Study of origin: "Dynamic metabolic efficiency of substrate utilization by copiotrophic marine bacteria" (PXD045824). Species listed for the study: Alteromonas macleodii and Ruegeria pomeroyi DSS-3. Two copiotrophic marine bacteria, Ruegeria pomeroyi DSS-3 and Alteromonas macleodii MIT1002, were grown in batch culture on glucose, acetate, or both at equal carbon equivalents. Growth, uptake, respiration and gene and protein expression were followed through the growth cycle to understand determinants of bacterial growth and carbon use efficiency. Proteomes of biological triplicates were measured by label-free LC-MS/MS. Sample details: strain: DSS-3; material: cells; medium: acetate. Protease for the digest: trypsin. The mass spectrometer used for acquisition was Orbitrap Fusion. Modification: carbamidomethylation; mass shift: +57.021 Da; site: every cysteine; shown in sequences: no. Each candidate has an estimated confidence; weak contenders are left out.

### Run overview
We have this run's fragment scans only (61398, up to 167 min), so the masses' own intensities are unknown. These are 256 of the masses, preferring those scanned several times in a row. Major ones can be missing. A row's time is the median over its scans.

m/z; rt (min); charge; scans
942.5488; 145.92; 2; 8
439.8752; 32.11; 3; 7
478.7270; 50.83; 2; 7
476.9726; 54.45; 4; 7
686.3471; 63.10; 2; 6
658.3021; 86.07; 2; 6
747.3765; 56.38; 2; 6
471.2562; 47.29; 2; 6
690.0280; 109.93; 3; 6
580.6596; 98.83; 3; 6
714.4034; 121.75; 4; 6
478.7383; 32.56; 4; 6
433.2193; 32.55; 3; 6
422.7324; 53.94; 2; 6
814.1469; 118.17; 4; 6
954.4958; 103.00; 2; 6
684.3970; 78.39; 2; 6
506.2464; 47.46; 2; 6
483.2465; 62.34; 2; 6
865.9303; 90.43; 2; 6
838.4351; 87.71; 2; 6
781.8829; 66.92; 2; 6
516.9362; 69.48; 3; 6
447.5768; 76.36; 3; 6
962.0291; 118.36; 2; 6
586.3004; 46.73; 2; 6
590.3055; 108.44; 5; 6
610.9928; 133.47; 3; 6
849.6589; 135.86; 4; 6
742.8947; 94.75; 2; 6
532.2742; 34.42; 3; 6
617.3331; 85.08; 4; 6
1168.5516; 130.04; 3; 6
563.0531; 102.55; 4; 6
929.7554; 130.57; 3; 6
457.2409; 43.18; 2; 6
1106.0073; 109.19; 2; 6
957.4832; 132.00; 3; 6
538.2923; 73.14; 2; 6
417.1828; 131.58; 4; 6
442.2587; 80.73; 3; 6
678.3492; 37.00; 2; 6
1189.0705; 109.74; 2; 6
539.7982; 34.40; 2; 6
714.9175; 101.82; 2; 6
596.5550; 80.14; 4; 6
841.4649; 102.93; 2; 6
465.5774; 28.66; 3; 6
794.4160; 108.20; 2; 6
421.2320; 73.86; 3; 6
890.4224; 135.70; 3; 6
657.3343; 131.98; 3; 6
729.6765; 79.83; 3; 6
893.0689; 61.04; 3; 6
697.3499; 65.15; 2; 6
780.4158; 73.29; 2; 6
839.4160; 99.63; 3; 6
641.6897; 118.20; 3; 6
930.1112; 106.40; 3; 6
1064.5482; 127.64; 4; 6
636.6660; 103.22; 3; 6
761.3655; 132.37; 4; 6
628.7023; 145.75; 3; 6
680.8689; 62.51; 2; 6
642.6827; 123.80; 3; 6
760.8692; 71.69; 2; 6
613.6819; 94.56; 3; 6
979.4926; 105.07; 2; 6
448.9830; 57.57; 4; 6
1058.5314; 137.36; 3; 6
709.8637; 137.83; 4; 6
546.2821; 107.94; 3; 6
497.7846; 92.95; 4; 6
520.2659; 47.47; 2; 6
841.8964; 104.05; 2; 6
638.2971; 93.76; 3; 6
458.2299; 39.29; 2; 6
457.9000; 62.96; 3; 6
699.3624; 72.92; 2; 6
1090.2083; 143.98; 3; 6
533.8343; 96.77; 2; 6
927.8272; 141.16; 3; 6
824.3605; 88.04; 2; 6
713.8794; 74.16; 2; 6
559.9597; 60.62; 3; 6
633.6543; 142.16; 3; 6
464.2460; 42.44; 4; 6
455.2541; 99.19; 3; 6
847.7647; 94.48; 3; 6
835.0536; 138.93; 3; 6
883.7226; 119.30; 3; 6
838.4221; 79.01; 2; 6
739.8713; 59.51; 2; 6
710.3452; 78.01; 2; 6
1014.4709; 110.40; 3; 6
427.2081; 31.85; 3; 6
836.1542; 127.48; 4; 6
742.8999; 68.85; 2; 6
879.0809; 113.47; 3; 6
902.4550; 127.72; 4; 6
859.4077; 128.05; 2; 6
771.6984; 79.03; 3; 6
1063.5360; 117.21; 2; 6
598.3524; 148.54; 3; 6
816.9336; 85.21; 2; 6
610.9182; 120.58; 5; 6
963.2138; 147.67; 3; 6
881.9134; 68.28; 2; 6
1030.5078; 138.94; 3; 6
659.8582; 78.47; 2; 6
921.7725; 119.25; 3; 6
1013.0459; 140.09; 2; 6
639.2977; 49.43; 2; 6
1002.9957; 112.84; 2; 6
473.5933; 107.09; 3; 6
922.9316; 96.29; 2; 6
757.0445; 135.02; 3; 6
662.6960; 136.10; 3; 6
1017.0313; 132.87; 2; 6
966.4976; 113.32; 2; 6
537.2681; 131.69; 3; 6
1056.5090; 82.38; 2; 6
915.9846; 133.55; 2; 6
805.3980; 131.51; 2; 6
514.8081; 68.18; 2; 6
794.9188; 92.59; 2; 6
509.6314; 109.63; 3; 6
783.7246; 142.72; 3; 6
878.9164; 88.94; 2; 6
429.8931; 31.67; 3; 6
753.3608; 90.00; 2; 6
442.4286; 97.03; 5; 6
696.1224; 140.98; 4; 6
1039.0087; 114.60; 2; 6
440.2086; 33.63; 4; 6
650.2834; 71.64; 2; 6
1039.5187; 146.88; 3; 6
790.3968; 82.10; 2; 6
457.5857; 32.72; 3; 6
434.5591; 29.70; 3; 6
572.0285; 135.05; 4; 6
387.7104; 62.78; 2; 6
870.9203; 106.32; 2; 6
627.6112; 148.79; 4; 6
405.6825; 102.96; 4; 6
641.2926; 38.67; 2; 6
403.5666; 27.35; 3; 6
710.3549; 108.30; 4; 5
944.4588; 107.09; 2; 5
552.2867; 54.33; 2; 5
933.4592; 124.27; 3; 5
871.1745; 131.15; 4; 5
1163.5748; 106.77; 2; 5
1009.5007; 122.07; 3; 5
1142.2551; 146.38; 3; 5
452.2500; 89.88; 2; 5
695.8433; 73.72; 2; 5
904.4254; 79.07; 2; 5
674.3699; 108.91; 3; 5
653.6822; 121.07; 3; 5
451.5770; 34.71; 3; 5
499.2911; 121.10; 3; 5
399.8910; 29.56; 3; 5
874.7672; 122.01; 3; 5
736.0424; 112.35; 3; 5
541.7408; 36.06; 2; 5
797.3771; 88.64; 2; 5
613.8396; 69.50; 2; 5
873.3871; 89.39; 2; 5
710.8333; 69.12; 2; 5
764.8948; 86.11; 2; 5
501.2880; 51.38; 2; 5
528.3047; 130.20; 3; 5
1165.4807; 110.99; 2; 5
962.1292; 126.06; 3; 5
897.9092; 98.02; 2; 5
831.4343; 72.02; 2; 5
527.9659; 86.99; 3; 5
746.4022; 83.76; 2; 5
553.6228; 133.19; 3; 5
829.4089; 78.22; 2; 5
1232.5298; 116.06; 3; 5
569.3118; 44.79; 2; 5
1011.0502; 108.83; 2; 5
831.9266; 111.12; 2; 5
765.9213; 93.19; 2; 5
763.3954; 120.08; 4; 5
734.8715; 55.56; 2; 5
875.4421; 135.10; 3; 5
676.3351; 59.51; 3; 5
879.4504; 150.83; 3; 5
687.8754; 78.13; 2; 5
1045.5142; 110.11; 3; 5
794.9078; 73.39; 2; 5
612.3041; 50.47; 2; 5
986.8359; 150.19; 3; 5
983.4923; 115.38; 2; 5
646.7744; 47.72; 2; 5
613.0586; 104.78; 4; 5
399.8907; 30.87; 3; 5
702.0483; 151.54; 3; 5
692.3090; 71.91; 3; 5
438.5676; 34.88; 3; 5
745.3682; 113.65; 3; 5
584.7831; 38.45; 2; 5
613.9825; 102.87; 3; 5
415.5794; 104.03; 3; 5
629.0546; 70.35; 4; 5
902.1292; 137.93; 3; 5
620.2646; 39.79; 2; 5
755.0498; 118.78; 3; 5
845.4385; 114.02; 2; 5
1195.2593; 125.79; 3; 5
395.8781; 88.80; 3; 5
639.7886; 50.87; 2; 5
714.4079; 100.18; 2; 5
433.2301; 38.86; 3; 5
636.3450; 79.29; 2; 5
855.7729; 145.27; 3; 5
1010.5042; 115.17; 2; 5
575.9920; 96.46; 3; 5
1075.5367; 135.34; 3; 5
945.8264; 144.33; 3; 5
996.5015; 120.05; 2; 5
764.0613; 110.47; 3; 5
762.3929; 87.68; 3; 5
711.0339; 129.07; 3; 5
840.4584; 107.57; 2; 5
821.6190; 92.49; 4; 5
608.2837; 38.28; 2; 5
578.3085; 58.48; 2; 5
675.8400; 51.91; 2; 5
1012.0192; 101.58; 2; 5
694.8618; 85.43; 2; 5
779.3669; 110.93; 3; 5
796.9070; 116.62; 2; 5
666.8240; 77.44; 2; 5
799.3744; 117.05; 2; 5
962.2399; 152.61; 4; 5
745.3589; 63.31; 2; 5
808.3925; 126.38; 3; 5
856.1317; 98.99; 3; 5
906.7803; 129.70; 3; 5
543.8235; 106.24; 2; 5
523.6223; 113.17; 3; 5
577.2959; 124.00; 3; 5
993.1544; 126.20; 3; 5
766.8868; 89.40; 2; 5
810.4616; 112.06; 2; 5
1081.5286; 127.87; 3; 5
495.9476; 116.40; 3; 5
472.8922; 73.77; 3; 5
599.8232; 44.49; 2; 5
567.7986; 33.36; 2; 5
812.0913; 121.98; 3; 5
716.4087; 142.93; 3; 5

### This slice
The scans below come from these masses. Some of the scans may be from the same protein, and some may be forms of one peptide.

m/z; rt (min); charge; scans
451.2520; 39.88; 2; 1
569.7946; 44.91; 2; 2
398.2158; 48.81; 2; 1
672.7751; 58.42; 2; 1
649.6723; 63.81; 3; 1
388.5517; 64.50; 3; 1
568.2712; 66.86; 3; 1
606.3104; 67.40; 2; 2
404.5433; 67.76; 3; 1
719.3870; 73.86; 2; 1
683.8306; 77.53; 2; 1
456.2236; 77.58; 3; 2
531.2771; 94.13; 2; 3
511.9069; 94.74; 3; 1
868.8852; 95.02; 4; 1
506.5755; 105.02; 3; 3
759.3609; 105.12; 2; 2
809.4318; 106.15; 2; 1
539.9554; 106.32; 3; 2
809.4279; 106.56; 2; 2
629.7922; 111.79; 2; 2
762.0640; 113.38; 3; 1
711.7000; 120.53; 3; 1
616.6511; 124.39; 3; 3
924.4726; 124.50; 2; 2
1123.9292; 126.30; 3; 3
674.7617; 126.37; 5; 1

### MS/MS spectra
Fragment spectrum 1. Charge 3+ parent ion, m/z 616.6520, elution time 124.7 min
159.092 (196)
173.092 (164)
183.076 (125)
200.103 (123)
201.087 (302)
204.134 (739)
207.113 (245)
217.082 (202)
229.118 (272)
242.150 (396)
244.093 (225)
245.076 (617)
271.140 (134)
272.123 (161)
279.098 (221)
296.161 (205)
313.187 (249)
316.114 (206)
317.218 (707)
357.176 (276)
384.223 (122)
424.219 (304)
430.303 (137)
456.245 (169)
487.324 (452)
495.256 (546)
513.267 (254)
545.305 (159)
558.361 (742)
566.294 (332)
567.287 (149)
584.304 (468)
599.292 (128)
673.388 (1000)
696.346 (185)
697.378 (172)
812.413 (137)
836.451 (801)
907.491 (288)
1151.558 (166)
Explained peaks:
204.13  y2 +GK
317.22  y3 +L
430.30  y4 +L
487.32  y5 +G
558.36  y6 +A
673.39  y7 +D
836.45  y8 +Y
907.49  y9 +A
1151.56  y11 +DE
201.09  b2 +EA
513.27  b5 +LQA
584.30  b6 +A
812.41  b8 +ID
183.08  b2-18
296.16  b3-18
424.22  b4-18
495.26  b5-18
566.29  b6-18
173.09  a2
200.10  internal QA
217.08  internal DE-28
229.12  internal ID
242.15  internal LQ
244.09  internal DAG
245.08  internal DE
271.14  internal QAA
279.10  internal YD
313.19  internal ALQ
316.11  internal DEA
357.18  internal DAGL
384.22  internal ALQA
Assignment: EALQAAIDEAYDAGLLGK
Certainty: firm, 99%
Alternative assignments: none close
Source protein: NADH-quinone oxidoreductase subunit F (nuoF, Q5LPS2)

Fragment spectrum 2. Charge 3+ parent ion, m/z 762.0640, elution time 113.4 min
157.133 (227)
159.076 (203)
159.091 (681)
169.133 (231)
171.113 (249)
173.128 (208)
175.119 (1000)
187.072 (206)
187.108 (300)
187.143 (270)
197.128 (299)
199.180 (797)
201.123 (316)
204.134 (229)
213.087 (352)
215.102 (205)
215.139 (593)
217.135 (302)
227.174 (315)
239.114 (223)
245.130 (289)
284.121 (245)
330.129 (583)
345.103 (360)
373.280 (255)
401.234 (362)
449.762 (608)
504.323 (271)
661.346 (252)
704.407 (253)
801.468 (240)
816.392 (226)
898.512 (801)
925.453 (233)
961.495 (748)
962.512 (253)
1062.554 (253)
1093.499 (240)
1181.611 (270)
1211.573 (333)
Explained peaks:
175.12  y1 +R
704.41  y6
801.47  y7 +P
401.23  y7^2
898.51  y8 +P
449.76  y8^2
816.39  b8
284.12  internal PDA
Assignment: AQDTLGMVSLSPDAPPPVLYGR
Certainty: good, 90%
Alternative assignments: none close
Source protein: Multicopper oxidase (SPO0692, Q5LVK8)

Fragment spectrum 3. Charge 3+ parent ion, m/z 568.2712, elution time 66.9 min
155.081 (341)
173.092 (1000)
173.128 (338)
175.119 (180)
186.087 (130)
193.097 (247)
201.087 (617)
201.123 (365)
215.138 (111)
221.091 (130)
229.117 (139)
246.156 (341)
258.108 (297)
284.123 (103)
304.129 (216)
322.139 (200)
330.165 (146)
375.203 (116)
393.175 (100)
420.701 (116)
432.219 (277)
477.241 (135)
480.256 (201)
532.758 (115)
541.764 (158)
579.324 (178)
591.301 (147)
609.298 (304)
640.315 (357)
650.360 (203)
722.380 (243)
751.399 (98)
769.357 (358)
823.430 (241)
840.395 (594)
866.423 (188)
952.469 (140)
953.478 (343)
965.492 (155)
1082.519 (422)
Explained peaks:
175.12  y1 +R
246.16  y2 +A
432.22  y4 +GE
640.32  y6 +AH
769.36  y7 +E
840.40  y8 +A
420.70  y8^2
953.48  y9 +L
477.24  y9^2
1082.52  y10 +E
541.76  y10^2
591.30  y11^2 +V
201.09  b2 +AE
258.11  b3 +G
532.76  y10-18^2
173.09  a2
173.13  internal TV-28
193.10  internal GY-28
201.12  internal TV
221.09  internal GY
229.12  internal VE
304.13  internal GYT-18
322.14  internal GYT
330.17  internal TVE
Assignment: AEGYTVELAEAHGEAR
Certainty: firm, 99%
Alternative assignments: none close
Source protein: RRN7-type domain-containing protein (SPO2990, Q5LP60)

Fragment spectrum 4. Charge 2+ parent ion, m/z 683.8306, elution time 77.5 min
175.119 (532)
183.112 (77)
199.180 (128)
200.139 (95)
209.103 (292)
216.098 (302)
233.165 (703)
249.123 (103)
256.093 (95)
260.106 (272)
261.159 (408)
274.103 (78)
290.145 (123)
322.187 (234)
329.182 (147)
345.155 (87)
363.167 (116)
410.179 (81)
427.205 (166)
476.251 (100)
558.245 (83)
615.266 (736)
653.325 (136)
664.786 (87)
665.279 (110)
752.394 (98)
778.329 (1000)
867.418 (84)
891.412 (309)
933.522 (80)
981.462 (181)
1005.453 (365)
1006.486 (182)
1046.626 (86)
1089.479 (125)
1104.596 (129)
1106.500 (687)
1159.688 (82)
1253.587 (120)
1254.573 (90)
Explained peaks:
175.12  y1 +R
290.15  y2 +D
427.21  y3 +H
558.25  y4 +M
615.27  y5 +G
778.33  y6 +Y
891.41  y7 +L
1005.45  y8 +N
1106.50  y9 +T
261.16  b2 +IF
476.25  b4 +TN
752.39  b6 +LY
410.18  y3-17
1089.48  y9-17
233.17  a2
216.10  internal TN
249.12  internal FT
329.18  internal TNL
345.16  internal FTN-18
363.17  internal FTN
Assignment: IFTNLYGMHDR
Certainty: firm, 99%
Alternative assignments: none close
Source protein: NADH-quinone oxidoreductase subunit F (nuoF, Q5LPS2)

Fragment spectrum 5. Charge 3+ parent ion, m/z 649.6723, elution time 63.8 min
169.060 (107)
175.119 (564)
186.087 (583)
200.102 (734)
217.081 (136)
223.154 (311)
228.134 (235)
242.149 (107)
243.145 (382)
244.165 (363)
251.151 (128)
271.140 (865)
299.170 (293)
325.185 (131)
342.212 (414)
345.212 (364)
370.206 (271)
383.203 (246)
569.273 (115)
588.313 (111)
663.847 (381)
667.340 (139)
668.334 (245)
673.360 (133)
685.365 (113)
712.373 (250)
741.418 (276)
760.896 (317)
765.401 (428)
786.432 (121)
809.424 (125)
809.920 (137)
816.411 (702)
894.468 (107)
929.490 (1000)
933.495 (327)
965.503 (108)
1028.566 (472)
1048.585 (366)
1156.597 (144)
Explained peaks:
175.12  y1 +R
569.27  y4 +QEH
668.33  y5 +V
765.40  y6 +P
383.20  y6^2
933.50  y8 +PA
663.85  y13^2
712.37  y14^2 +P
760.90  y15^2 +P
809.42  y16^2 +P
217.08  b2 +TD
325.19  internal PVQ
809.92  y16^2 isotope
Assignment: TDLPPPPPGAAPAPVQEHR
Certainty: firm, 99%
Alternative assignments: none close
Source protein: RRN7-type domain-containing protein (SPO2990, Q5LP60)
Likely interfering peptide: AAGAVIDDAAVTPK [z=2] - b3 200.10, y2 244.17, b4 271.14, y3 345.21, b5 370.21, y8 816.41, y9 929.49

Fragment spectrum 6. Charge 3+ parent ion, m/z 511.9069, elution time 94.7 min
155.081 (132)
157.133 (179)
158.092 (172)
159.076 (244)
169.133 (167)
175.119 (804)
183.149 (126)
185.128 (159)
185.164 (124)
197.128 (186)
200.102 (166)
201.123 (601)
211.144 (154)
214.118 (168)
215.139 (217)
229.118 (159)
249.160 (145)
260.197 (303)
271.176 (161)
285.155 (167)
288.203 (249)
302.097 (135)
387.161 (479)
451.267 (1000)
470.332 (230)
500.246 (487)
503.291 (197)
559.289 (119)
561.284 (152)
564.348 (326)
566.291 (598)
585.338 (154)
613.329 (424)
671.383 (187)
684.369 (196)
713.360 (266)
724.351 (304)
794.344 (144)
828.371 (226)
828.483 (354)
Explained peaks:
175.12  y1 +R
288.20  y2 +L
451.27  y3 +Y
566.29  y4 +D
713.36  y5 +F
559.29  b5
158.09  y1-17
271.18  y2-17
Assignment: MKDAIM[+15.9949]DFDYLR
Certainty: firm, 98%
Alternative assignments: none close
Source protein: NADH-quinone oxidoreductase subunit F (nuoF, Q5LPS2)
Likely interfering peptide: RDDLIAQYADDLK [z=3] - y2 260.20, b3 387.16, b4 500.25, y5 561.28, b5 613.33, b6 684.37, y6 724.35

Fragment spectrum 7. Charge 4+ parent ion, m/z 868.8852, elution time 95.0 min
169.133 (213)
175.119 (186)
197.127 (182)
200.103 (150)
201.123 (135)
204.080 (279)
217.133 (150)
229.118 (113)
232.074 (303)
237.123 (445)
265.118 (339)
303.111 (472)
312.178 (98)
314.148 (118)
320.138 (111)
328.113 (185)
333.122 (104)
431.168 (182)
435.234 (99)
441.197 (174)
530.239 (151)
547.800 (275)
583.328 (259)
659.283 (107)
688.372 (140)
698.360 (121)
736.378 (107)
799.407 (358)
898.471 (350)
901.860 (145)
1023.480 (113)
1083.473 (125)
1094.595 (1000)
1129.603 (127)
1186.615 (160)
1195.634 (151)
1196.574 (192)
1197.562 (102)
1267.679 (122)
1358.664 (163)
Explained peaks:
175.12  y1 +R
312.18  y2 +H
583.33  y5 +TGI
698.36  y6 +D
799.41  y7 +T
898.47  y8 +V
1094.60  y10 +PV
547.80  y10^2
1195.63  y11 +T
232.07  b2 +CA
303.11  b3 +A
431.17  b4 +Q
530.24  b5 +V
659.28  b6 +E
901.86  b16^2
204.08  a2
169.13  internal PV-28
197.13  internal PV
200.10  internal AQ
201.12  internal VT
229.12  internal VE
328.11  internal DPD
333.12  internal CAT
Assignment: CAAQVEFDPDTHAAECPFCATPVVTDTGIHR
Certainty: good, 90%
Alternative assignments: none close
Source protein: RRN7-type domain-containing protein (SPO2990, Q5LP60)

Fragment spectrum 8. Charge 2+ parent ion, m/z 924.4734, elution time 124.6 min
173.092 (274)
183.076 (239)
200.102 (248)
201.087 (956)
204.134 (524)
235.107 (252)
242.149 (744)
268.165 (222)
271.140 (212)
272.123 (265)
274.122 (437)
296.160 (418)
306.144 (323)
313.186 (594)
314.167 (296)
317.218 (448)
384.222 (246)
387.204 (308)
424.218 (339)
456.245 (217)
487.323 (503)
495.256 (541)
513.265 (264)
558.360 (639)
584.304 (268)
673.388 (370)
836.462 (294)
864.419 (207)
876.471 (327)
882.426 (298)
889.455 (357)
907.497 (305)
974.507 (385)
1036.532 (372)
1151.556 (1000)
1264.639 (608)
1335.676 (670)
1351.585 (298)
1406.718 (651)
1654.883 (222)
Same neutral mass as scan 1, at another charge and at about the same time. The peaks in common include that scan's b5, b6, y2, y3, y5, y6, y7 and y11.
Explained peaks:
204.13  y2 +GK
317.22  y3 +L
487.32  y5 +GL
558.36  y6 +A
673.39  y7 +D
1036.53  y10 +EAY
1151.56  y11 +D
1264.64  y12 +I
1335.68  y13 +A
1406.72  y14 +A
201.09  b2 +EA
314.17  b3 +L
513.27  b5 +QA
584.30  b6 +A
183.08  b2-18
296.16  b3-18
424.22  b4-18
495.26  b5-18
173.09  a2
200.10  internal QA
235.11  internal AY
242.15  internal LQ
271.14  internal QAA
313.19  internal ALQ
384.22  internal ALQA
Assignment: EALQAAIDEAYDAGLLGK
Certainty: firm, 99%
Alternative assignments: none close
Source protein: NADH-quinone oxidoreductase subunit F (nuoF, Q5LPS2)

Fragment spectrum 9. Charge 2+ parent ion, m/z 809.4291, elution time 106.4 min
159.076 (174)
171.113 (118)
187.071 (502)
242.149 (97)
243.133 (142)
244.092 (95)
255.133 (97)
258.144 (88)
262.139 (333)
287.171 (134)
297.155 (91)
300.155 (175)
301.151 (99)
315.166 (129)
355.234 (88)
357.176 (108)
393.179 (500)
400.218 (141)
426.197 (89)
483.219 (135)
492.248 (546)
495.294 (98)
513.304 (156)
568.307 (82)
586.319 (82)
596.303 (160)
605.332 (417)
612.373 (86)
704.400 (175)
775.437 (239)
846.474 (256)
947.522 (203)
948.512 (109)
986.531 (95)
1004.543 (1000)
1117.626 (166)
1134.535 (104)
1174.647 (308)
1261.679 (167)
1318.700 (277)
Explained peaks:
262.14  y2 +DK
393.18  y3 +M
492.25  y4 +V
605.33  y5 +I
704.40  y6 +V
775.44  y7 +A
846.47  y8 +A
947.52  y9 +T
1004.54  y10 +G
1117.63  y11 +L
1174.65  y12 +G
1261.68  y13 +S
1318.70  y14 +G
187.07  b2 +GE
300.16  b3 +L
357.18  b4 +G
986.53  y10-18
426.20  b5-18
483.22  b6-18
596.30  b7-18
159.08  a2
171.11  internal LG
242.15  internal AAV
243.13  internal EL
258.14  internal LGS
301.15  internal GTAA
315.17  internal LGSG
355.23  internal AAVI
Assignment: GELGSGLGTAAVIVMDK
Certainty: firm, 99%
Alternative assignments: none close
Source protein: NADH-quinone oxidoreductase subunit F (nuoF, Q5LPS2)

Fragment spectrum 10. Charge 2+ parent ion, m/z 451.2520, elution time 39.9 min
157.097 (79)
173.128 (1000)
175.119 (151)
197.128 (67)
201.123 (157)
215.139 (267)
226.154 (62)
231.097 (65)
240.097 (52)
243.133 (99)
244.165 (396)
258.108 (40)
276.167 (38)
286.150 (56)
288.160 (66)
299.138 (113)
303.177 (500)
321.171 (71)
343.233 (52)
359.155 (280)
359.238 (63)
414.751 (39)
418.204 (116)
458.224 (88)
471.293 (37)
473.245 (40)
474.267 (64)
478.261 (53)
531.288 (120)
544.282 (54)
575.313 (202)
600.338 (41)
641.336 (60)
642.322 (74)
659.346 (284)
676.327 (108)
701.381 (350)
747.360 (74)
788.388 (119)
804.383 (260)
Explained peaks:
244.17  y2 +PK
343.23  y3 +V
471.29  y4 +Q
600.34  y5 +E
701.38  y6 +T
201.12  b2 +TV
226.15  y2-18
173.13  a2
359.16  internal TEQ
458.22  internal VTEQ
Assignment: TVTEQVPK
Certainty: firm, 99%
Alternative assignments: none close
Source protein: RRN7-type domain-containing protein (SPO2990, Q5LP60)
Likely interfering peptide: LEQIDQR [z=2] - y1 175.12, b2 243.13, y2 303.18, y3 418.20, y4 531.29, y5 659.35, y6 788.39

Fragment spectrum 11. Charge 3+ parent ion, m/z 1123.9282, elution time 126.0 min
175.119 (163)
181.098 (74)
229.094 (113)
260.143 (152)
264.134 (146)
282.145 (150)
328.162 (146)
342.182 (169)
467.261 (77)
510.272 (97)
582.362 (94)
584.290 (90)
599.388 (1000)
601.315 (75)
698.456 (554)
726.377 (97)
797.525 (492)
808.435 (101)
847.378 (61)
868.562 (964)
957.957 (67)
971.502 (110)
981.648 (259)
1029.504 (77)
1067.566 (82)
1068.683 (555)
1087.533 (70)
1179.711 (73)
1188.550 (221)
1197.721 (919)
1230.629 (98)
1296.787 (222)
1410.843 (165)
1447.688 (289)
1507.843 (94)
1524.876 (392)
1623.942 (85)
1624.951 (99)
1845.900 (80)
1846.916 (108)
Explained peaks:
175.12  y1 +R
599.39  y5
698.46  y6 +V
797.53  y7 +V
868.56  y8 +A
981.65  y9 +I
1068.68  y10 +S
1197.72  y11 +E
1296.79  y12 +V
1410.84  y13 +N
1524.88  y14 +N
1623.94  y15 +V
260.14  b2 +MK
601.32  b5 +PPF
1067.57  b11
1230.63  b12 +Y
1447.69  b14 +GC
1845.90  b18
582.36  y5-17
1179.71  y11-18
1507.84  y14-17
584.29  b5-17
229.09  internal NN
328.16  internal VNN
342.18  internal PPF
467.26  internal PAGAGL
510.27  internal PPFPA
1624.95  y15 isotope
1846.92  b18 isotope
Assignment: MKPPFPAGAGLYGCPTTVNNVESIAVVPTILR
Certainty: firm, 99%
Alternative assignments: none close
Source protein: NADH-quinone oxidoreductase subunit F (nuoF, Q5LPS2)

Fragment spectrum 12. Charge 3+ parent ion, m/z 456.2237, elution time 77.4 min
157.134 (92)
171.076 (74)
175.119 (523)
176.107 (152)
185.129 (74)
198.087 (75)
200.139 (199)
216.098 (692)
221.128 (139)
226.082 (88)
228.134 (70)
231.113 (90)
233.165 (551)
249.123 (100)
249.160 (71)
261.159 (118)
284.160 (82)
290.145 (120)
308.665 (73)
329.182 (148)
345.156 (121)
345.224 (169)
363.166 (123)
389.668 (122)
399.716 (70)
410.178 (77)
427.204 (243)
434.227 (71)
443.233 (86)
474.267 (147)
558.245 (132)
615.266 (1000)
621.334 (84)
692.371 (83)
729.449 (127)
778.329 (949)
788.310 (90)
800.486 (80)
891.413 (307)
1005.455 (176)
The same neutral mass as scan 4, in a different charge state and at about the same time. Recurring here: that scan's y1, y2, y3, y4, y5, y6, y7 and y8.
Explained peaks:
175.12  y1 +R
290.15  y2 +D
427.20  y3 +H
558.25  y4 +M
615.27  y5 +G
778.33  y6 +Y
389.67  y6^2
891.41  y7 +L
1005.46  y8 +N
261.16  b2 +IF
410.18  y3-17
233.17  a2
198.09  internal TN-18
200.14  internal NL-28
216.10  internal TN
221.13  internal FT-28
228.13  internal NL
231.11  internal FT-18
249.12  internal FT
329.18  internal TNL
345.16  internal FTN-18
363.17  internal FTN
Assignment: IFTNLYGMHDR
Certainty: firm, 99%
Alternative assignments: none close
Source protein: NADH-quinone oxidoreductase subunit F (nuoF, Q5LPS2)
Likely interfering peptide: HLVHEVTSPQAFEGLR [z=4] - y3 345.22, y4 474.27, y5 621.33, y6 692.37

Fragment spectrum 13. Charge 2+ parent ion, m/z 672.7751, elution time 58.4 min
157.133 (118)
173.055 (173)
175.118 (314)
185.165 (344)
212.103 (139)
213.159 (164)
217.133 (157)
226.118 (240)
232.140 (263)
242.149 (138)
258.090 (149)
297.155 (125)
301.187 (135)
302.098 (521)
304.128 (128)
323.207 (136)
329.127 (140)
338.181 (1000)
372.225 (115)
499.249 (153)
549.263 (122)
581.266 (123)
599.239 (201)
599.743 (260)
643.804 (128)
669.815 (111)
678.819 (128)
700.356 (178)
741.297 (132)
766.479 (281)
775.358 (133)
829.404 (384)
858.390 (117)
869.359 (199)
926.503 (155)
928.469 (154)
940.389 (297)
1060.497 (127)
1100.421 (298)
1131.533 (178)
Explained peaks:
175.12  y1 +R
338.18  y2 +Y
581.27  y5 +GAD
741.30  y6 +C
869.36  y7 +Q
940.39  y8 +A
1100.42  y9 +C
599.24  y10^2 +P
217.13  a2
329.13  internal PCA
599.74  y10^2 isotope
Assignment: FPCAQCGADYR
Certainty: firm, 99%
Alternative assignments: none close
Source protein: RRN7-type domain-containing protein (SPO2990, Q5LP60)
Likely interfering peptide: DGELVEAEQAGPK [z=2] - b2 173.06, y3 301.19, b3 302.10, y4 372.23, y7 700.36, y8 829.40, y9 928.47

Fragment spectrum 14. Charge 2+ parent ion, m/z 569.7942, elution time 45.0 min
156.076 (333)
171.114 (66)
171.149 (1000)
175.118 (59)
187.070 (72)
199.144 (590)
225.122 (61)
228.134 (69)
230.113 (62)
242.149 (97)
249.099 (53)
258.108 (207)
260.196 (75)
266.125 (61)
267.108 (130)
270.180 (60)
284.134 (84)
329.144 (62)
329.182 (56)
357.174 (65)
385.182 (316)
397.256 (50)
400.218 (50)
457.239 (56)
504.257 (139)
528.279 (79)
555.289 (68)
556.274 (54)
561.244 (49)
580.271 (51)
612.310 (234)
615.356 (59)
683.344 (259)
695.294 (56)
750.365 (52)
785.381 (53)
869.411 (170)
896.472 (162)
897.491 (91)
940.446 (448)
Explained peaks:
175.12  y1 +R
400.22  y3-17
612.31  y5-17
504.26  y9-17^2
Assignment: NPVAQPDLER
Certainty: tentative, 60%
Alternative assignments: none close
Source protein: Multicopper oxidase (SPO0692, Q5LVK8), if the peptide is right

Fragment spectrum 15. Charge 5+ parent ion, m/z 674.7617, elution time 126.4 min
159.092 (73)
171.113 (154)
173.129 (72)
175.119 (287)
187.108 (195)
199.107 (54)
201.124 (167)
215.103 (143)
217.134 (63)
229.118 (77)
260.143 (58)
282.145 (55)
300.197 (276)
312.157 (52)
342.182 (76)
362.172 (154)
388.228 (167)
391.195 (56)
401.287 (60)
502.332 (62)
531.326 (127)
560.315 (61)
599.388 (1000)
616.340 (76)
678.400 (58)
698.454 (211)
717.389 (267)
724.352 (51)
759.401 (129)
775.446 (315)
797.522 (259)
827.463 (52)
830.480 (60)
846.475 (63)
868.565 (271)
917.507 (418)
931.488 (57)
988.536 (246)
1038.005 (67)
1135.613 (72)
The same neutral mass as scan 11, at another charge and at about the same time. Recurring here: that scan's b2, y1, y5, y6, y7 and y8.
Explained peaks:
175.12  y1 +R
401.29  y3 +IL
502.33  y4 +T
599.39  y5 +P
300.20  y5^2
698.45  y6 +V
797.52  y7 +V
868.57  y8 +A
260.14  b2 +MK
724.35  b14^2
171.11  internal GL
173.13  internal TV-28
199.11  internal PT
201.12  internal TV
229.12  internal VE
342.18  internal PPF
391.20  internal GLYG
Assignment: MKPPFPAGAGLYGCPTTVNNVESIAVVPTILR
Certainty: good, 90%
Alternative assignments: none close
Source protein: NADH-quinone oxidoreductase subunit F (nuoF, Q5LPS2)
Likely interfering peptide: DVFASITDIVGGR [z=2] - b2 215.10, b3 362.17, y4 388.23, y6 616.34, y7 717.39, y9 917.51, y10 988.54, y11 1135.61

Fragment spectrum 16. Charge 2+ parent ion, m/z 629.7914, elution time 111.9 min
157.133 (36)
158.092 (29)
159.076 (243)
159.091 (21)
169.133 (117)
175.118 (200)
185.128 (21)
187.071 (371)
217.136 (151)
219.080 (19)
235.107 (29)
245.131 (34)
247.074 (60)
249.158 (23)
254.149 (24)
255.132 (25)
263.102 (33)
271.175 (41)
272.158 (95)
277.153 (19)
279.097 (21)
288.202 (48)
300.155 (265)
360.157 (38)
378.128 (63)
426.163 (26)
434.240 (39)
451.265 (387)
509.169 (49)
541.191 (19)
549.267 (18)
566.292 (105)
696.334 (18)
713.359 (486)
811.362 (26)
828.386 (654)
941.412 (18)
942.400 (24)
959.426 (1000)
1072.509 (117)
Against scan 6, this peptide measures about 275.13 Da lighter. Recurring here: that scan's y1, y2, y3, y4 and y5.
Explained peaks:
175.12  y1 +R
288.20  y2 +L
451.27  y3 +Y
566.29  y4 +D
713.36  y5 +F
828.39  y6 +D
959.43  y7 +M
1072.51  y8 +I
187.07  b2 +DA
300.16  b3 +I
158.09  y1-17
271.18  y2-17
434.24  y3-17
549.27  y4-17
696.33  y5-17
811.36  y6-17
941.41  y7-18
942.40  y7-17
159.08  a2
272.16  a3
157.13  internal AI-28
185.13  internal AI
217.14  internal IM-28
219.08  internal MD-28
235.11  internal DF-28
245.13  internal IM
247.07  internal MD
249.16  internal YL-28
263.10  internal DF
277.15  internal YL
279.10  internal DY
360.16  internal IMD
378.13  internal DFD
426.16  internal FDY
509.17  internal MDFD
541.19  internal DFDY
Assignment: DAIMDFDYLR
Certainty: firm, 99%
Alternative assignments: none close
Source protein: NADH-quinone oxidoreductase subunit F (nuoF, Q5LPS2)

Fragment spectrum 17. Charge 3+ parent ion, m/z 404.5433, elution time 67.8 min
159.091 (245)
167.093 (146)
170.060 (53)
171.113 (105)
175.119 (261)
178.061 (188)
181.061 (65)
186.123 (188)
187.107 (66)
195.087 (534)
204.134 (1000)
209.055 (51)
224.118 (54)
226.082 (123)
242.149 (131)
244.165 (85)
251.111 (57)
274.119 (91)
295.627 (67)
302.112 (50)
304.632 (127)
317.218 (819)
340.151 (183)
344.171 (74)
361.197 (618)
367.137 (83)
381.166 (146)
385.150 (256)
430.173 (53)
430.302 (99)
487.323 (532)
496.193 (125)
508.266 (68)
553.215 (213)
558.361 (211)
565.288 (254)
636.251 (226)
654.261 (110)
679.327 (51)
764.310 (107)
Explained peaks:
204.13  y2 +GK
317.22  y3 +I
430.30  y4 +I
487.32  y5 +G
244.17  y5^2
558.36  y6 +A
195.09  b2 +GH
381.17  b3 +W
496.19  b4 +D
553.22  b5 +G
654.26  b6 +T
186.12  y2-18
187.11  y2-17
636.25  b6-18
764.31  b8-18
167.09  a2
171.11  internal GI
242.15  internal AGI
274.12  internal WD-28
302.11  internal WD
159.09  Imm-W
Assignment: GHWDGTAGIIGK
Certainty: firm, 99%
Alternative assignments: none close
Source protein: NADH-quinone oxidoreductase subunit F (nuoF, Q5LPS2)

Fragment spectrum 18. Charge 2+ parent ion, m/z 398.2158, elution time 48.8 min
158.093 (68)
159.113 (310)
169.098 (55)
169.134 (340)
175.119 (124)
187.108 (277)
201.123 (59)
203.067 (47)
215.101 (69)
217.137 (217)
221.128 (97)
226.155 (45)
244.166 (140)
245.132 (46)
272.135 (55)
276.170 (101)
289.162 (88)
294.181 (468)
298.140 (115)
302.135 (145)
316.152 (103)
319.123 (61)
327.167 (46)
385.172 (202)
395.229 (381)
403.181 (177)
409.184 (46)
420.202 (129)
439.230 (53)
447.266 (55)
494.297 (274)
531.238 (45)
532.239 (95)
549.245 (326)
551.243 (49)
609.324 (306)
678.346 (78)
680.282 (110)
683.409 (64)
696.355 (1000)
Explained peaks:
294.18  y2 +FK
395.23  y3 +T
494.30  y4 +V
609.32  y5 +D
696.36  y6 +S
187.11  b2 +VS
302.14  b3 +D
276.17  y2-18
678.35  y6-18
169.10  b2-18
159.11  a2
201.12  internal VT
203.07  internal SD
215.10  internal DV
298.14  internal DVT-18
316.15  internal DVT
403.18  internal SDVT
Assignment: VSDVTFK
Certainty: firm, 99%
Alternative assignments: none close
Source protein: RRN7-type domain-containing protein (SPO2990, Q5LP60)

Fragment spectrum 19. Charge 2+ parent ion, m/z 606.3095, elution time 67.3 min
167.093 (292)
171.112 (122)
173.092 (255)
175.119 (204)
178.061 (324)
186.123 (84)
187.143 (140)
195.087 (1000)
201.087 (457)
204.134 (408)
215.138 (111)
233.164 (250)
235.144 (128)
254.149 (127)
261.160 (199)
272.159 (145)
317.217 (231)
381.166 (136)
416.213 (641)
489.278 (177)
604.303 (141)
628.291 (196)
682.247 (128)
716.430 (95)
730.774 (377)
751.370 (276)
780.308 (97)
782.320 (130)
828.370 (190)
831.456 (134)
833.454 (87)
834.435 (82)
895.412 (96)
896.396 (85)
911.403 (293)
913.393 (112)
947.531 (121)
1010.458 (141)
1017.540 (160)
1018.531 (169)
The same neutral mass as scan 17, at another charge and at about the same time. The peaks in common include that scan's b2, b3, y2 and y3.
Explained peaks:
204.13  y2 +GK
317.22  y3 +I
716.43  y8
831.46  y9 +D
1017.54  y10 +W
195.09  b2 +GH
381.17  b3 +W
782.32  b8
895.41  b9 +I
186.12  y2-18
167.09  a2
Assignment: GHWDGTAGIIGK
Certainty: firm, 99%
Alternative assignments: none close
Source protein: NADH-quinone oxidoreductase subunit F (nuoF, Q5LPS2)
Likely interfering peptide: AEVCFDNVTR [z=2] - y1 175.12, b2 201.09, y4 489.28, y5 604.30, y6 751.37, y7 911.40

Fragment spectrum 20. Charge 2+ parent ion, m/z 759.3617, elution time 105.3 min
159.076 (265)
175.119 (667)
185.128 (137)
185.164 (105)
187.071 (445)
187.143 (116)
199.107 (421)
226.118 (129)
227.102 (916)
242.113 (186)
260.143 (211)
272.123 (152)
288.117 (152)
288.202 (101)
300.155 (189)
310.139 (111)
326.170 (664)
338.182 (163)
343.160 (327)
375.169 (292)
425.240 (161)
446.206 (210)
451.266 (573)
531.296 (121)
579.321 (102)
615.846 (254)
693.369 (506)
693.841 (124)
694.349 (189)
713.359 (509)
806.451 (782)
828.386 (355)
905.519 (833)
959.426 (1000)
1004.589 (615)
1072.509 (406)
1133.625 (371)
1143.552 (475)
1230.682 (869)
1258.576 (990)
Against scan 6, the neutral mass is about 15.99 Da lighter. Recurring here: scan 6's y1, y2, y3 and y5.
Explained peaks:
175.12  y1 +R
288.20  y2 +L
451.27  y3 +Y
713.36  y5 +FD
828.39  y6 +D
959.43  y7 +M
1072.51  y8 +I
1143.55  y9 +A
1258.58  y10 +D
693.84  y11^2 +K
260.14  b2 +MK
375.17  b3 +D
446.21  b4 +A
300.16  internal DAI
694.35  y11^2 isotope
Assignment: MKDAIMDFDYLR
Certainty: firm, 99%
Alternative assignments: none close
Source protein: NADH-quinone oxidoreductase subunit F (nuoF, Q5LPS2)
Likely interfering peptide: DATPEVVLNQLYR [z=2] - b2 187.07, b3 288.12, y2 338.18, y4 579.32, y5 693.37, y6 806.45, y7 905.52, y8 1004.59, y9 1133.63, y10 1230.68

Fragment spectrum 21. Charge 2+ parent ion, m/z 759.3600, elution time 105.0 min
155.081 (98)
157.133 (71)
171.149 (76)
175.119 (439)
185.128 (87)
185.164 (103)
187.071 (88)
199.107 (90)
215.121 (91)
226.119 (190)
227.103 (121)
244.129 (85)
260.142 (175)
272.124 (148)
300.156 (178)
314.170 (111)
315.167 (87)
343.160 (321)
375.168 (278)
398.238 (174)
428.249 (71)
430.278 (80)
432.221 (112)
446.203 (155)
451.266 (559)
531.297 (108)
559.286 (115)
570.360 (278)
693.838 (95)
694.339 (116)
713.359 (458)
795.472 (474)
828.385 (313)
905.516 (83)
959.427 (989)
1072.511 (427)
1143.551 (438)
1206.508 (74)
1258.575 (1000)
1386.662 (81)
The same precursor as scan 20 and at about the same time. The peaks in common include that scan's y3, y5, y6, y7, y8, y9, y10 and y11^2.
Explained peaks:
175.12  y1 +R
451.27  y3 +YL
713.36  y5 +FD
828.39  y6 +D
959.43  y7 +M
1072.51  y8 +I
1143.55  y9 +A
1258.58  y10 +D
1386.66  y11 +K
693.84  y11^2
260.14  b2 +MK
375.17  b3 +D
446.20  b4 +A
559.29  b5 +I
531.30  a5
157.13  internal AI-28
185.13  internal AI
187.07  internal DA
244.13  internal KD
300.16  internal DAI
315.17  internal KDA
428.25  internal KDAI
694.34  y11^2 isotope
Assignment: MKDAIMDFDYLR
Certainty: firm, 99%
Alternative assignments: none close
Source protein: NADH-quinone oxidoreductase subunit F (nuoF, Q5LPS2)

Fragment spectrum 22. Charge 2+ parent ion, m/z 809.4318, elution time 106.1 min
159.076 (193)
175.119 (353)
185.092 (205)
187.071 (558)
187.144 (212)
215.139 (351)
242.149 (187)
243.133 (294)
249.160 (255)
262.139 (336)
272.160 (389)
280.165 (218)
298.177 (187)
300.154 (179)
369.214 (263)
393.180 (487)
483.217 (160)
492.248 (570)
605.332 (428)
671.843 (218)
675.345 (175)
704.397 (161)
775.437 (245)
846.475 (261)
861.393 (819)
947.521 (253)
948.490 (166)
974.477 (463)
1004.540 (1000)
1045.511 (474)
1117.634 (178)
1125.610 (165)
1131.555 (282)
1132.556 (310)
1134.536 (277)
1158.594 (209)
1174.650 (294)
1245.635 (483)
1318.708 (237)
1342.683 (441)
Same precursor as scan 9 and at about the same time. Recurring here: that scan's y6, y7, y8, y9, y10, y11, y12 and y14.
Explained peaks:
262.14  y2 +DK
393.18  y3 +M
492.25  y4 +V
605.33  y5 +I
704.40  y6 +V
775.44  y7 +A
846.48  y8 +A
947.52  y9 +T
1004.54  y10 +G
1117.63  y11 +L
1174.65  y12 +G
1318.71  y14 +GS
187.07  b2 +GE
300.15  b3 +L
483.22  b6-18
159.08  a2
272.16  a3
215.14  internal EL-28
242.15  internal AAV
243.13  internal EL
Assignment: GELGSGLGTAAVIVMDK
Certainty: firm, 99%
Alternative assignments: none close
Source protein: NADH-quinone oxidoreductase subunit F (nuoF, Q5LPS2)
Likely interfering peptide: LYPSLALGEEELER [z=2] - y1 175.12, y7 861.39, y8 974.48, y9 1045.51, y10 1158.59, y11 1245.64, y12 1342.68

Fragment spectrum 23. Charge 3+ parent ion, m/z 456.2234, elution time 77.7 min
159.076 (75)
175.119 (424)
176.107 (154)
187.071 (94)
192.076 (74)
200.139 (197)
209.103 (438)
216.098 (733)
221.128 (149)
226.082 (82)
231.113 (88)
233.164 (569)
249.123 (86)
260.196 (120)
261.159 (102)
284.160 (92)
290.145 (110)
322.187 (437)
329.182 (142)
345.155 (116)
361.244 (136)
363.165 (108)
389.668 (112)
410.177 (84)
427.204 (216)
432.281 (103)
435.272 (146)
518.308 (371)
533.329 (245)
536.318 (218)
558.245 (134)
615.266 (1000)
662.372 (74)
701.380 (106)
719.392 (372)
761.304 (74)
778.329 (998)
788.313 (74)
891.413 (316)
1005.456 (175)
Same precursor as scan 12 and at about the same time. Shared peaks include that scan's y2, y3, y4, y5, y6, y6^2, y7 and y8.
Explained peaks:
175.12  y1 +R
290.15  y2 +D
427.20  y3 +H
558.25  y4 +M
615.27  y5 +G
778.33  y6 +Y
389.67  y6^2
891.41  y7 +L
1005.46  y8 +N
261.16  b2 +IF
410.18  y3-17
761.30  y6-17
233.16  a2
216.10  internal TN
221.13  internal FT-28
231.11  internal FT-18
249.12  internal FT
329.18  internal TNL
345.16  internal FTN-18
363.17  internal FTN
Assignment: IFTNLYGMHDR
Certainty: firm, 99%
Alternative assignments: none close
Source protein: NADH-quinone oxidoreductase subunit F (nuoF, Q5LPS2)
Likely interfering peptide: AHLLTIGETATIK [z=3] - b2 209.10, y2 260.20, b3 322.19, y3 361.24, y4 432.28, b4 435.27, y5 533.33, b5 536.32, y6 662.37, y7 719.39

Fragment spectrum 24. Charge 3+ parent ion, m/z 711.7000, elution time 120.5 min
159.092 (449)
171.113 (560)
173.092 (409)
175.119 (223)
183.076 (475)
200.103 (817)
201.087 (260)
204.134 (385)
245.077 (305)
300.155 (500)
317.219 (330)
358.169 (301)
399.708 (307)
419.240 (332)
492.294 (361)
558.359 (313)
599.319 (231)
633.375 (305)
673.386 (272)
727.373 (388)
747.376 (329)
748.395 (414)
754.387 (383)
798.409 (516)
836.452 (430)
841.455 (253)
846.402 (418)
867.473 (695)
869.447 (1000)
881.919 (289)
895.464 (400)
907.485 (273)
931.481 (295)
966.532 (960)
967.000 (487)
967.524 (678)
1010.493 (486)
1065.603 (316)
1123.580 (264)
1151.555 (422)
Relative to scan 1, this peptide measures about 285.14 Da heavier. Recurring here: that scan's y2, y3, y6, y7, y8, y9 and y11. Moved by the same mass: that scan's b5 to 798.41 (b7 here), b6 to 869.45 (b8 here).
Explained peaks:
204.13  y2 +GK
317.22  y3 +L
558.36  y6 +AGL
673.39  y7 +D
836.45  y8 +Y
907.49  y9 +A
1151.56  y11 +DE
599.32  b5
727.37  b6 +Q
798.41  b7 +A
399.71  b7^2
869.45  b8 +A
841.46  a8
Assignment: EREALQAAIDEAYDAGLLGK
Certainty: firm, 99%
Alternative assignments: none close
Source protein: NADH-quinone oxidoreductase subunit F (nuoF, Q5LPS2)
Likely interfering peptide: VAELDFDLTPFR [z=2] - b2 171.11, y1 175.12, b3 300.16, y3 419.24, y5 633.38, y6 748.40, y7 895.46, y8 1010.49, y9 1123.58

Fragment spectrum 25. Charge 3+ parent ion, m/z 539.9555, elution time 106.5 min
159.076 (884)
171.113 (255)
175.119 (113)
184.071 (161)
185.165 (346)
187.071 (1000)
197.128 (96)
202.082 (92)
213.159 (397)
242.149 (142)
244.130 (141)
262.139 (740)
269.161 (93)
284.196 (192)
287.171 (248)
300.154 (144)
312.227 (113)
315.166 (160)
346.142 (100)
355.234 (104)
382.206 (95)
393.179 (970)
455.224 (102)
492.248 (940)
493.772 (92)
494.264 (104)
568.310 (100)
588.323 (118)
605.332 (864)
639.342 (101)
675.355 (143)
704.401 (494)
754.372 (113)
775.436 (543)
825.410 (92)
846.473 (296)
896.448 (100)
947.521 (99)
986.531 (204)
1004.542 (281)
Same neutral mass as scan 9, at another charge and at about the same time. Recurring here: that scan's y3, y4, y5, y6, y7, y8, y9 and y10.
Explained peaks:
262.14  y2 +DK
393.18  y3 +M
492.25  y4 +V
605.33  y5 +I
704.40  y6 +V
775.44  y7 +A
846.47  y8 +A
947.52  y9 +T
1004.54  y10 +G
187.07  b2 +GE
300.15  b3 +L
244.13  y2-18
986.53  y10-18
493.77  y10-18^2
494.26  y10-17^2
754.37  b9-18
825.41  b10-18
896.45  b11-18
159.08  a2
171.11  internal LG
184.07  internal GSG-18
185.17  internal VI-28
202.08  internal GSG
213.16  internal VI
242.15  internal AAV
284.20  internal AVI
312.23  internal VIV
315.17  internal LGSG
346.14  internal VMD
355.23  internal AAVI
Assignment: GELGSGLGTAAVIVMDK
Certainty: firm, 99%
Alternative assignments: none close
Source protein: NADH-quinone oxidoreductase subunit F (nuoF, Q5LPS2)

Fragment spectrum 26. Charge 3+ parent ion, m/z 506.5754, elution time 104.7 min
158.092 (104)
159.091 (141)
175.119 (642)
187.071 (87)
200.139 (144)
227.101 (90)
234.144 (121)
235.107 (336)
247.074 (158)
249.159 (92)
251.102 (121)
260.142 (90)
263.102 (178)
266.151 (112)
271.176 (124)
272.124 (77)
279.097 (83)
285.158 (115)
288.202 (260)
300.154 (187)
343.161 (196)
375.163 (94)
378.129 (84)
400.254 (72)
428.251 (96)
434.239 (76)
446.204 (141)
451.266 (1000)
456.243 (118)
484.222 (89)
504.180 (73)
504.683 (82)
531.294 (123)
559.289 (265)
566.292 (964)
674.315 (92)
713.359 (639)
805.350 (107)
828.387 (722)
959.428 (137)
Same neutral mass as scan 21, in a different charge state and at about the same time. Shared peaks include that scan's b2, b4, b5, y1, y3, y5, y6 and y7.
Explained peaks:
175.12  y1 +R
288.20  y2 +L
451.27  y3 +Y
566.29  y4 +D
713.36  y5 +F
828.39  y6 +D
959.43  y7 +M
260.14  b2 +MK
446.20  b4 +DA
559.29  b5 +I
805.35  b7 +MD
158.09  y1-17
271.18  y2-17
434.24  y3-17
531.29  a5
187.07  internal DA
235.11  internal DF-28
247.07  internal MD
251.10  internal DY-28
263.10  internal DF
279.10  internal DY
300.15  internal DAI
378.13  internal DFD
428.25  internal KDAI
Assignment: MKDAIMDFDYLR
Certainty: firm, 99%
Alternative assignments: none close
Source protein: NADH-quinone oxidoreductase subunit F (nuoF, Q5LPS2)

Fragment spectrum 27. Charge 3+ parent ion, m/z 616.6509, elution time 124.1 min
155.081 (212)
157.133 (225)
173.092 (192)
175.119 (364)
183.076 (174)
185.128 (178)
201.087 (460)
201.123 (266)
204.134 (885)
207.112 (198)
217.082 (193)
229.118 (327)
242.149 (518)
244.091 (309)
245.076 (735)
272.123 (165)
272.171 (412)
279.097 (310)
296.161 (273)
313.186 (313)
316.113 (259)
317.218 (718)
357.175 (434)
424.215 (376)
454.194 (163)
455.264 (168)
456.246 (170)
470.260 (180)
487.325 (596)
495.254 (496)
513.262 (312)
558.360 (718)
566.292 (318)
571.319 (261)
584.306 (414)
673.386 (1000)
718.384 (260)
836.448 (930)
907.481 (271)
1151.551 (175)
The same neutral mass as scan 8, in a different charge state. The peaks in common include scan 8's b5, b6, y2, y3, y5, y6, y7 and y11.
Explained peaks:
204.13  y2 +GK
317.22  y3 +L
487.33  y5 +GL
558.36  y6 +A
673.39  y7 +D
836.45  y8 +Y
907.48  y9 +A
1151.55  y11 +DE
201.09  b2 +EA
513.26  b5 +LQA
584.31  b6 +A
183.08  b2-18
296.16  b3-18
424.22  b4-18
495.25  b5-18
566.29  b6-18
173.09  a2
157.13  internal AL-28
185.13  internal AL
201.12  internal ID-28
217.08  internal DE-28
229.12  internal ID
242.15  internal LQ
244.09  internal DAG
245.08  internal DE
279.10  internal YD
313.19  internal ALQ
316.11  internal DEA
357.18  internal DAGL
Assignment: EALQAAIDEAYDAGLLGK
Certainty: firm, 99%
Alternative assignments: none close
Source protein: NADH-quinone oxidoreductase subunit F (nuoF, Q5LPS2)

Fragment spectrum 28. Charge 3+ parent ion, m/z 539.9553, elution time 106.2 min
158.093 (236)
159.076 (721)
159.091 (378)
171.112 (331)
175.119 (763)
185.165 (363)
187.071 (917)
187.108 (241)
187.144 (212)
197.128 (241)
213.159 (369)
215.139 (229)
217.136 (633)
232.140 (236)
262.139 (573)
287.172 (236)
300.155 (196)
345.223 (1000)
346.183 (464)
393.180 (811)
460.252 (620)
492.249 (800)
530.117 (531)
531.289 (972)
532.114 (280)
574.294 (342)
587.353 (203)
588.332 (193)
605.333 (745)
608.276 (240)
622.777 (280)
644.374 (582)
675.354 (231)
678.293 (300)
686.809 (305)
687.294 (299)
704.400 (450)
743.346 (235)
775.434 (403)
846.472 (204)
Same neutral mass as scan 9, in a different charge state and at about the same time. Shared peaks include scan 9's b3, y2, y3, y4, y5, y6, y7 and y8.
Explained peaks:
262.14  y2 +DK
393.18  y3 +M
492.25  y4 +V
605.33  y5 +I
704.40  y6 +V
775.43  y7 +A
846.47  y8 +A
187.07  b2 +GE
300.16  b3 +L
159.08  a2
Assignment: GELGSGLGTAAVIVMDK
Certainty: firm, 99%
Alternative assignments: none close
Source protein: NADH-quinone oxidoreductase subunit F (nuoF, Q5LPS2)

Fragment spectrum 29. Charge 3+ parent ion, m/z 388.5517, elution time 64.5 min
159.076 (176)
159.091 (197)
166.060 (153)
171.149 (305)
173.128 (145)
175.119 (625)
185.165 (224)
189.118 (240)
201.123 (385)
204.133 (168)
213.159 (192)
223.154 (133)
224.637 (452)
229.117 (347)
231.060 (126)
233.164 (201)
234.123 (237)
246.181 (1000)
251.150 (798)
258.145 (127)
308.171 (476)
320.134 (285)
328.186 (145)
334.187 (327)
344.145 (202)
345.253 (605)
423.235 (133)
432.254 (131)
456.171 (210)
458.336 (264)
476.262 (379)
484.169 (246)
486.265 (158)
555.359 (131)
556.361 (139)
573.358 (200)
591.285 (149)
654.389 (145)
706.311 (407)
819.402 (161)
Explained peaks:
246.18  y2 +VK
345.25  y3 +V
173.13  y3^2
458.34  y4 +L
573.36  y5 +D
251.15  b2 +LH
308.17  b3 +G
476.26  b5 +PA
591.29  b6 +D
706.31  b7 +D
819.40  b8 +L
555.36  y5-18
223.15  a2
185.17  internal LV-28
201.12  internal DL-28
213.16  internal LV
229.12  internal DL
231.06  internal DD
328.19  internal DLV
344.15  internal DDL
Assignment: LHGPADDLVVK
Certainty: firm, 99%
Alternative assignments: none close
Source protein: Aminoglycoside phosphotransferase domain-containing protein (SPO3464, Q5LMU8)

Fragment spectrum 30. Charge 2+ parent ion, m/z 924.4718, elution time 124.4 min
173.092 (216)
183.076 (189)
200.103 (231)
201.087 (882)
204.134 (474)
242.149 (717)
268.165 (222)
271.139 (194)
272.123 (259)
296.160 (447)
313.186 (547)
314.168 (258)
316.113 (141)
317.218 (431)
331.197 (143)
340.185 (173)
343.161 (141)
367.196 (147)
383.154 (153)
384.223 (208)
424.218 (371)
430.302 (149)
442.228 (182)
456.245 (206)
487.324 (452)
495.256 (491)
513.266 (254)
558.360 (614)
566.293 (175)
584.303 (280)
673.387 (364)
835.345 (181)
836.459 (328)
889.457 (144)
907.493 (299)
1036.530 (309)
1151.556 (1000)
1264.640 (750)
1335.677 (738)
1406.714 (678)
The same neutral mass as scan 27, in a different charge state and at about the same time. Shared peaks include scan 27's b6, y2, y3, y5, y6, y7, y9 and y11.
Explained peaks:
204.13  y2 +GK
317.22  y3 +L
430.30  y4 +L
487.32  y5 +G
558.36  y6 +A
673.39  y7 +D
907.49  y9 +AY
1036.53  y10 +E
1151.56  y11 +D
1264.64  y12 +I
1335.68  y13 +A
1406.71  y14 +A
201.09  b2 +EA
314.17  b3 +L
442.23  b4 +Q
513.27  b5 +A
584.30  b6 +A
183.08  b2-18
296.16  b3-18
424.22  b4-18
495.26  b5-18
566.29  b6-18
173.09  a2
200.10  internal QA
242.15  internal LQ
271.14  internal QAA
313.19  internal ALQ
316.11  internal DEA
384.22  internal ALQA
Assignment: EALQAAIDEAYDAGLLGK
Certainty: firm, 99%
Alternative assignments: none close
Source protein: NADH-quinone oxidoreductase subunit F (nuoF, Q5LPS2)

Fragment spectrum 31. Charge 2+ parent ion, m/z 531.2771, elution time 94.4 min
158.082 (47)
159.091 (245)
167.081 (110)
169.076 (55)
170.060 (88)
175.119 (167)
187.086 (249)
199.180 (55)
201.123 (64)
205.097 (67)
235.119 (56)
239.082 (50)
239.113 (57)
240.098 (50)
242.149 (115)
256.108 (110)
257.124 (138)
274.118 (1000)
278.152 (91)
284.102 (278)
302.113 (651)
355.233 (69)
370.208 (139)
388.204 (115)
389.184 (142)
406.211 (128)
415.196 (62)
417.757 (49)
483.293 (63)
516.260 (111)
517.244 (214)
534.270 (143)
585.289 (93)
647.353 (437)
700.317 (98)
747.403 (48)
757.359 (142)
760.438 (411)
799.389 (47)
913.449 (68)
Explained peaks:
278.15  y2 +MK
406.21  y3 +Q
534.27  y4 +Q
647.35  y5 +I
760.44  y6 +I
302.11  b2 +DW
415.20  b3 +I
388.20  y3-18
389.18  y3-17
516.26  y4-18
517.24  y4-17
284.10  b2-18
274.12  a2
242.15  internal IQ
257.12  internal QQ
355.23  internal IIQ
370.21  internal IQQ
483.29  internal IIQQ
159.09  Imm-W
Assignment: DWIIQQMK
Certainty: firm, 99%
Alternative assignments: none close
Source protein: NADH-quinone oxidoreductase subunit F (nuoF, Q5LPS2)

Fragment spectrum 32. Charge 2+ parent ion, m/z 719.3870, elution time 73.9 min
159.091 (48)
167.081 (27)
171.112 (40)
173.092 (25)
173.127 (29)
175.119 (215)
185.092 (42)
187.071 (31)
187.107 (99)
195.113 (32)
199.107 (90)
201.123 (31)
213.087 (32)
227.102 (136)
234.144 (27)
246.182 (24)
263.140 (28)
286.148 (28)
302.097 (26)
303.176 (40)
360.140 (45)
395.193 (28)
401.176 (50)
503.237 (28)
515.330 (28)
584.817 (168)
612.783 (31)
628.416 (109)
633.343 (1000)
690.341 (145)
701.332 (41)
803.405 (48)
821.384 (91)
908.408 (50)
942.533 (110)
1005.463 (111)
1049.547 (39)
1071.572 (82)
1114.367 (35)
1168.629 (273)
Explained peaks:
175.12  y1 +R
303.18  y2 +Q
515.33  y4 +VI
628.42  y5 +L
942.53  y8 +AQD
1071.57  y9 +E
1168.63  y10 +P
584.82  y10^2
633.34  y11^2 +P
173.09  b2 +TA
286.15  y2-17
195.11  internal PP
199.11  internal PE-28
227.10  internal PE
395.19  internal APPE
Assignment: TAPPEAQDLVIQR
Certainty: firm, 99%
Alternative assignments: none close
Source protein: Multicopper oxidase (SPO0692, Q5LVK8)

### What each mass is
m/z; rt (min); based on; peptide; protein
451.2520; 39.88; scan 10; TVTEQVPK; RRN7-type domain-containing protein (Q5LP60)
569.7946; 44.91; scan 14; NPVAQPDLER (uncertain); Multicopper oxidase (Q5LVK8), if the peptide is right
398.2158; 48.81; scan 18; VSDVTFK; RRN7-type domain-containing protein (Q5LP60)
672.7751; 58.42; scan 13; FPCAQCGADYR; RRN7-type domain-containing protein (Q5LP60)
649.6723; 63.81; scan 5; TDLPPPPPGAAPAPVQEHR; RRN7-type domain-containing protein (Q5LP60)
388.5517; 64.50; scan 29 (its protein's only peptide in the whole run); LHGPADDLVVK; Aminoglycoside phosphotransferase domain-containing protein (Q5LMU8) (rests on one peptide)
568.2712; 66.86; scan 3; AEGYTVELAEAHGEAR; RRN7-type domain-containing protein (Q5LP60)
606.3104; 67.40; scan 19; GHWDGTAGIIGK; nuoF
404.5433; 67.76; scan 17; GHWDGTAGIIGK; nuoF
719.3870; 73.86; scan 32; TAPPEAQDLVIQR; Multicopper oxidase (Q5LVK8)
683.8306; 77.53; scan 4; IFTNLYGMHDR; nuoF
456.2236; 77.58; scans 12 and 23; IFTNLYGMHDR; nuoF
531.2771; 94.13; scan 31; DWIIQQMK; nuoF
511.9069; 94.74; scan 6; MKDAIM[+15.9949]DFDYLR; nuoF
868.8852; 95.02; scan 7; CAAQVEFDPDTHAAECPFCATPVVTDTGIHR; RRN7-type domain-containing protein (Q5LP60)
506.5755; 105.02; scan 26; MKDAIMDFDYLR; nuoF
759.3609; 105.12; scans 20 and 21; MKDAIMDFDYLR; nuoF
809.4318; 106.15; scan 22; GELGSGLGTAAVIVMDK; nuoF
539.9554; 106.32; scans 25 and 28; GELGSGLGTAAVIVMDK; nuoF
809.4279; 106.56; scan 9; GELGSGLGTAAVIVMDK; nuoF
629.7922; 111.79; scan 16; DAIMDFDYLR; nuoF
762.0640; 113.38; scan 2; AQDTLGMVSLSPDAPPPVLYGR; Multicopper oxidase (Q5LVK8)
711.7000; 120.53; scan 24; EREALQAAIDEAYDAGLLGK; nuoF
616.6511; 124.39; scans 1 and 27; EALQAAIDEAYDAGLLGK; nuoF
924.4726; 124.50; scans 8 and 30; EALQAAIDEAYDAGLLGK; nuoF
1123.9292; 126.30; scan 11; MKPPFPAGAGLYGCPTTVNNVESIAVVPTILR; nuoF
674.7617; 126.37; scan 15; MKPPFPAGAGLYGCPTTVNNVESIAVVPTILR; nuoF

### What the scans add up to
- Scans 1, 4, 6, 8, 9, 11, 12, 15, 16, 17, 19, 20, 21, 22, 23, 24, 25, 26, 27, 28, 30 and 31: 9 peptides of NADH-quinone oxidoreductase subunit F (nuoF, Q5LPS2). These scans cover residues 8-18, 27-38, 41-48, 132-151, 192-223 and 299-327 of its 432 residues.
- Scans 2 and 32: 2 peptides of Multicopper oxidase (SPO0692, Q5LVK8). These scans cover residues 26-38 and 45-66 of its 461 residues. Scan 14 may belong here too.
- Scans 3, 5, 7, 10, 13 and 18: 6 peptides of RRN7-type domain-containing protein (SPO2990, Q5LP60). These scans cover residues 2-31, 89-119, 202-209, 263-278 and 307-313 of its 375 residues.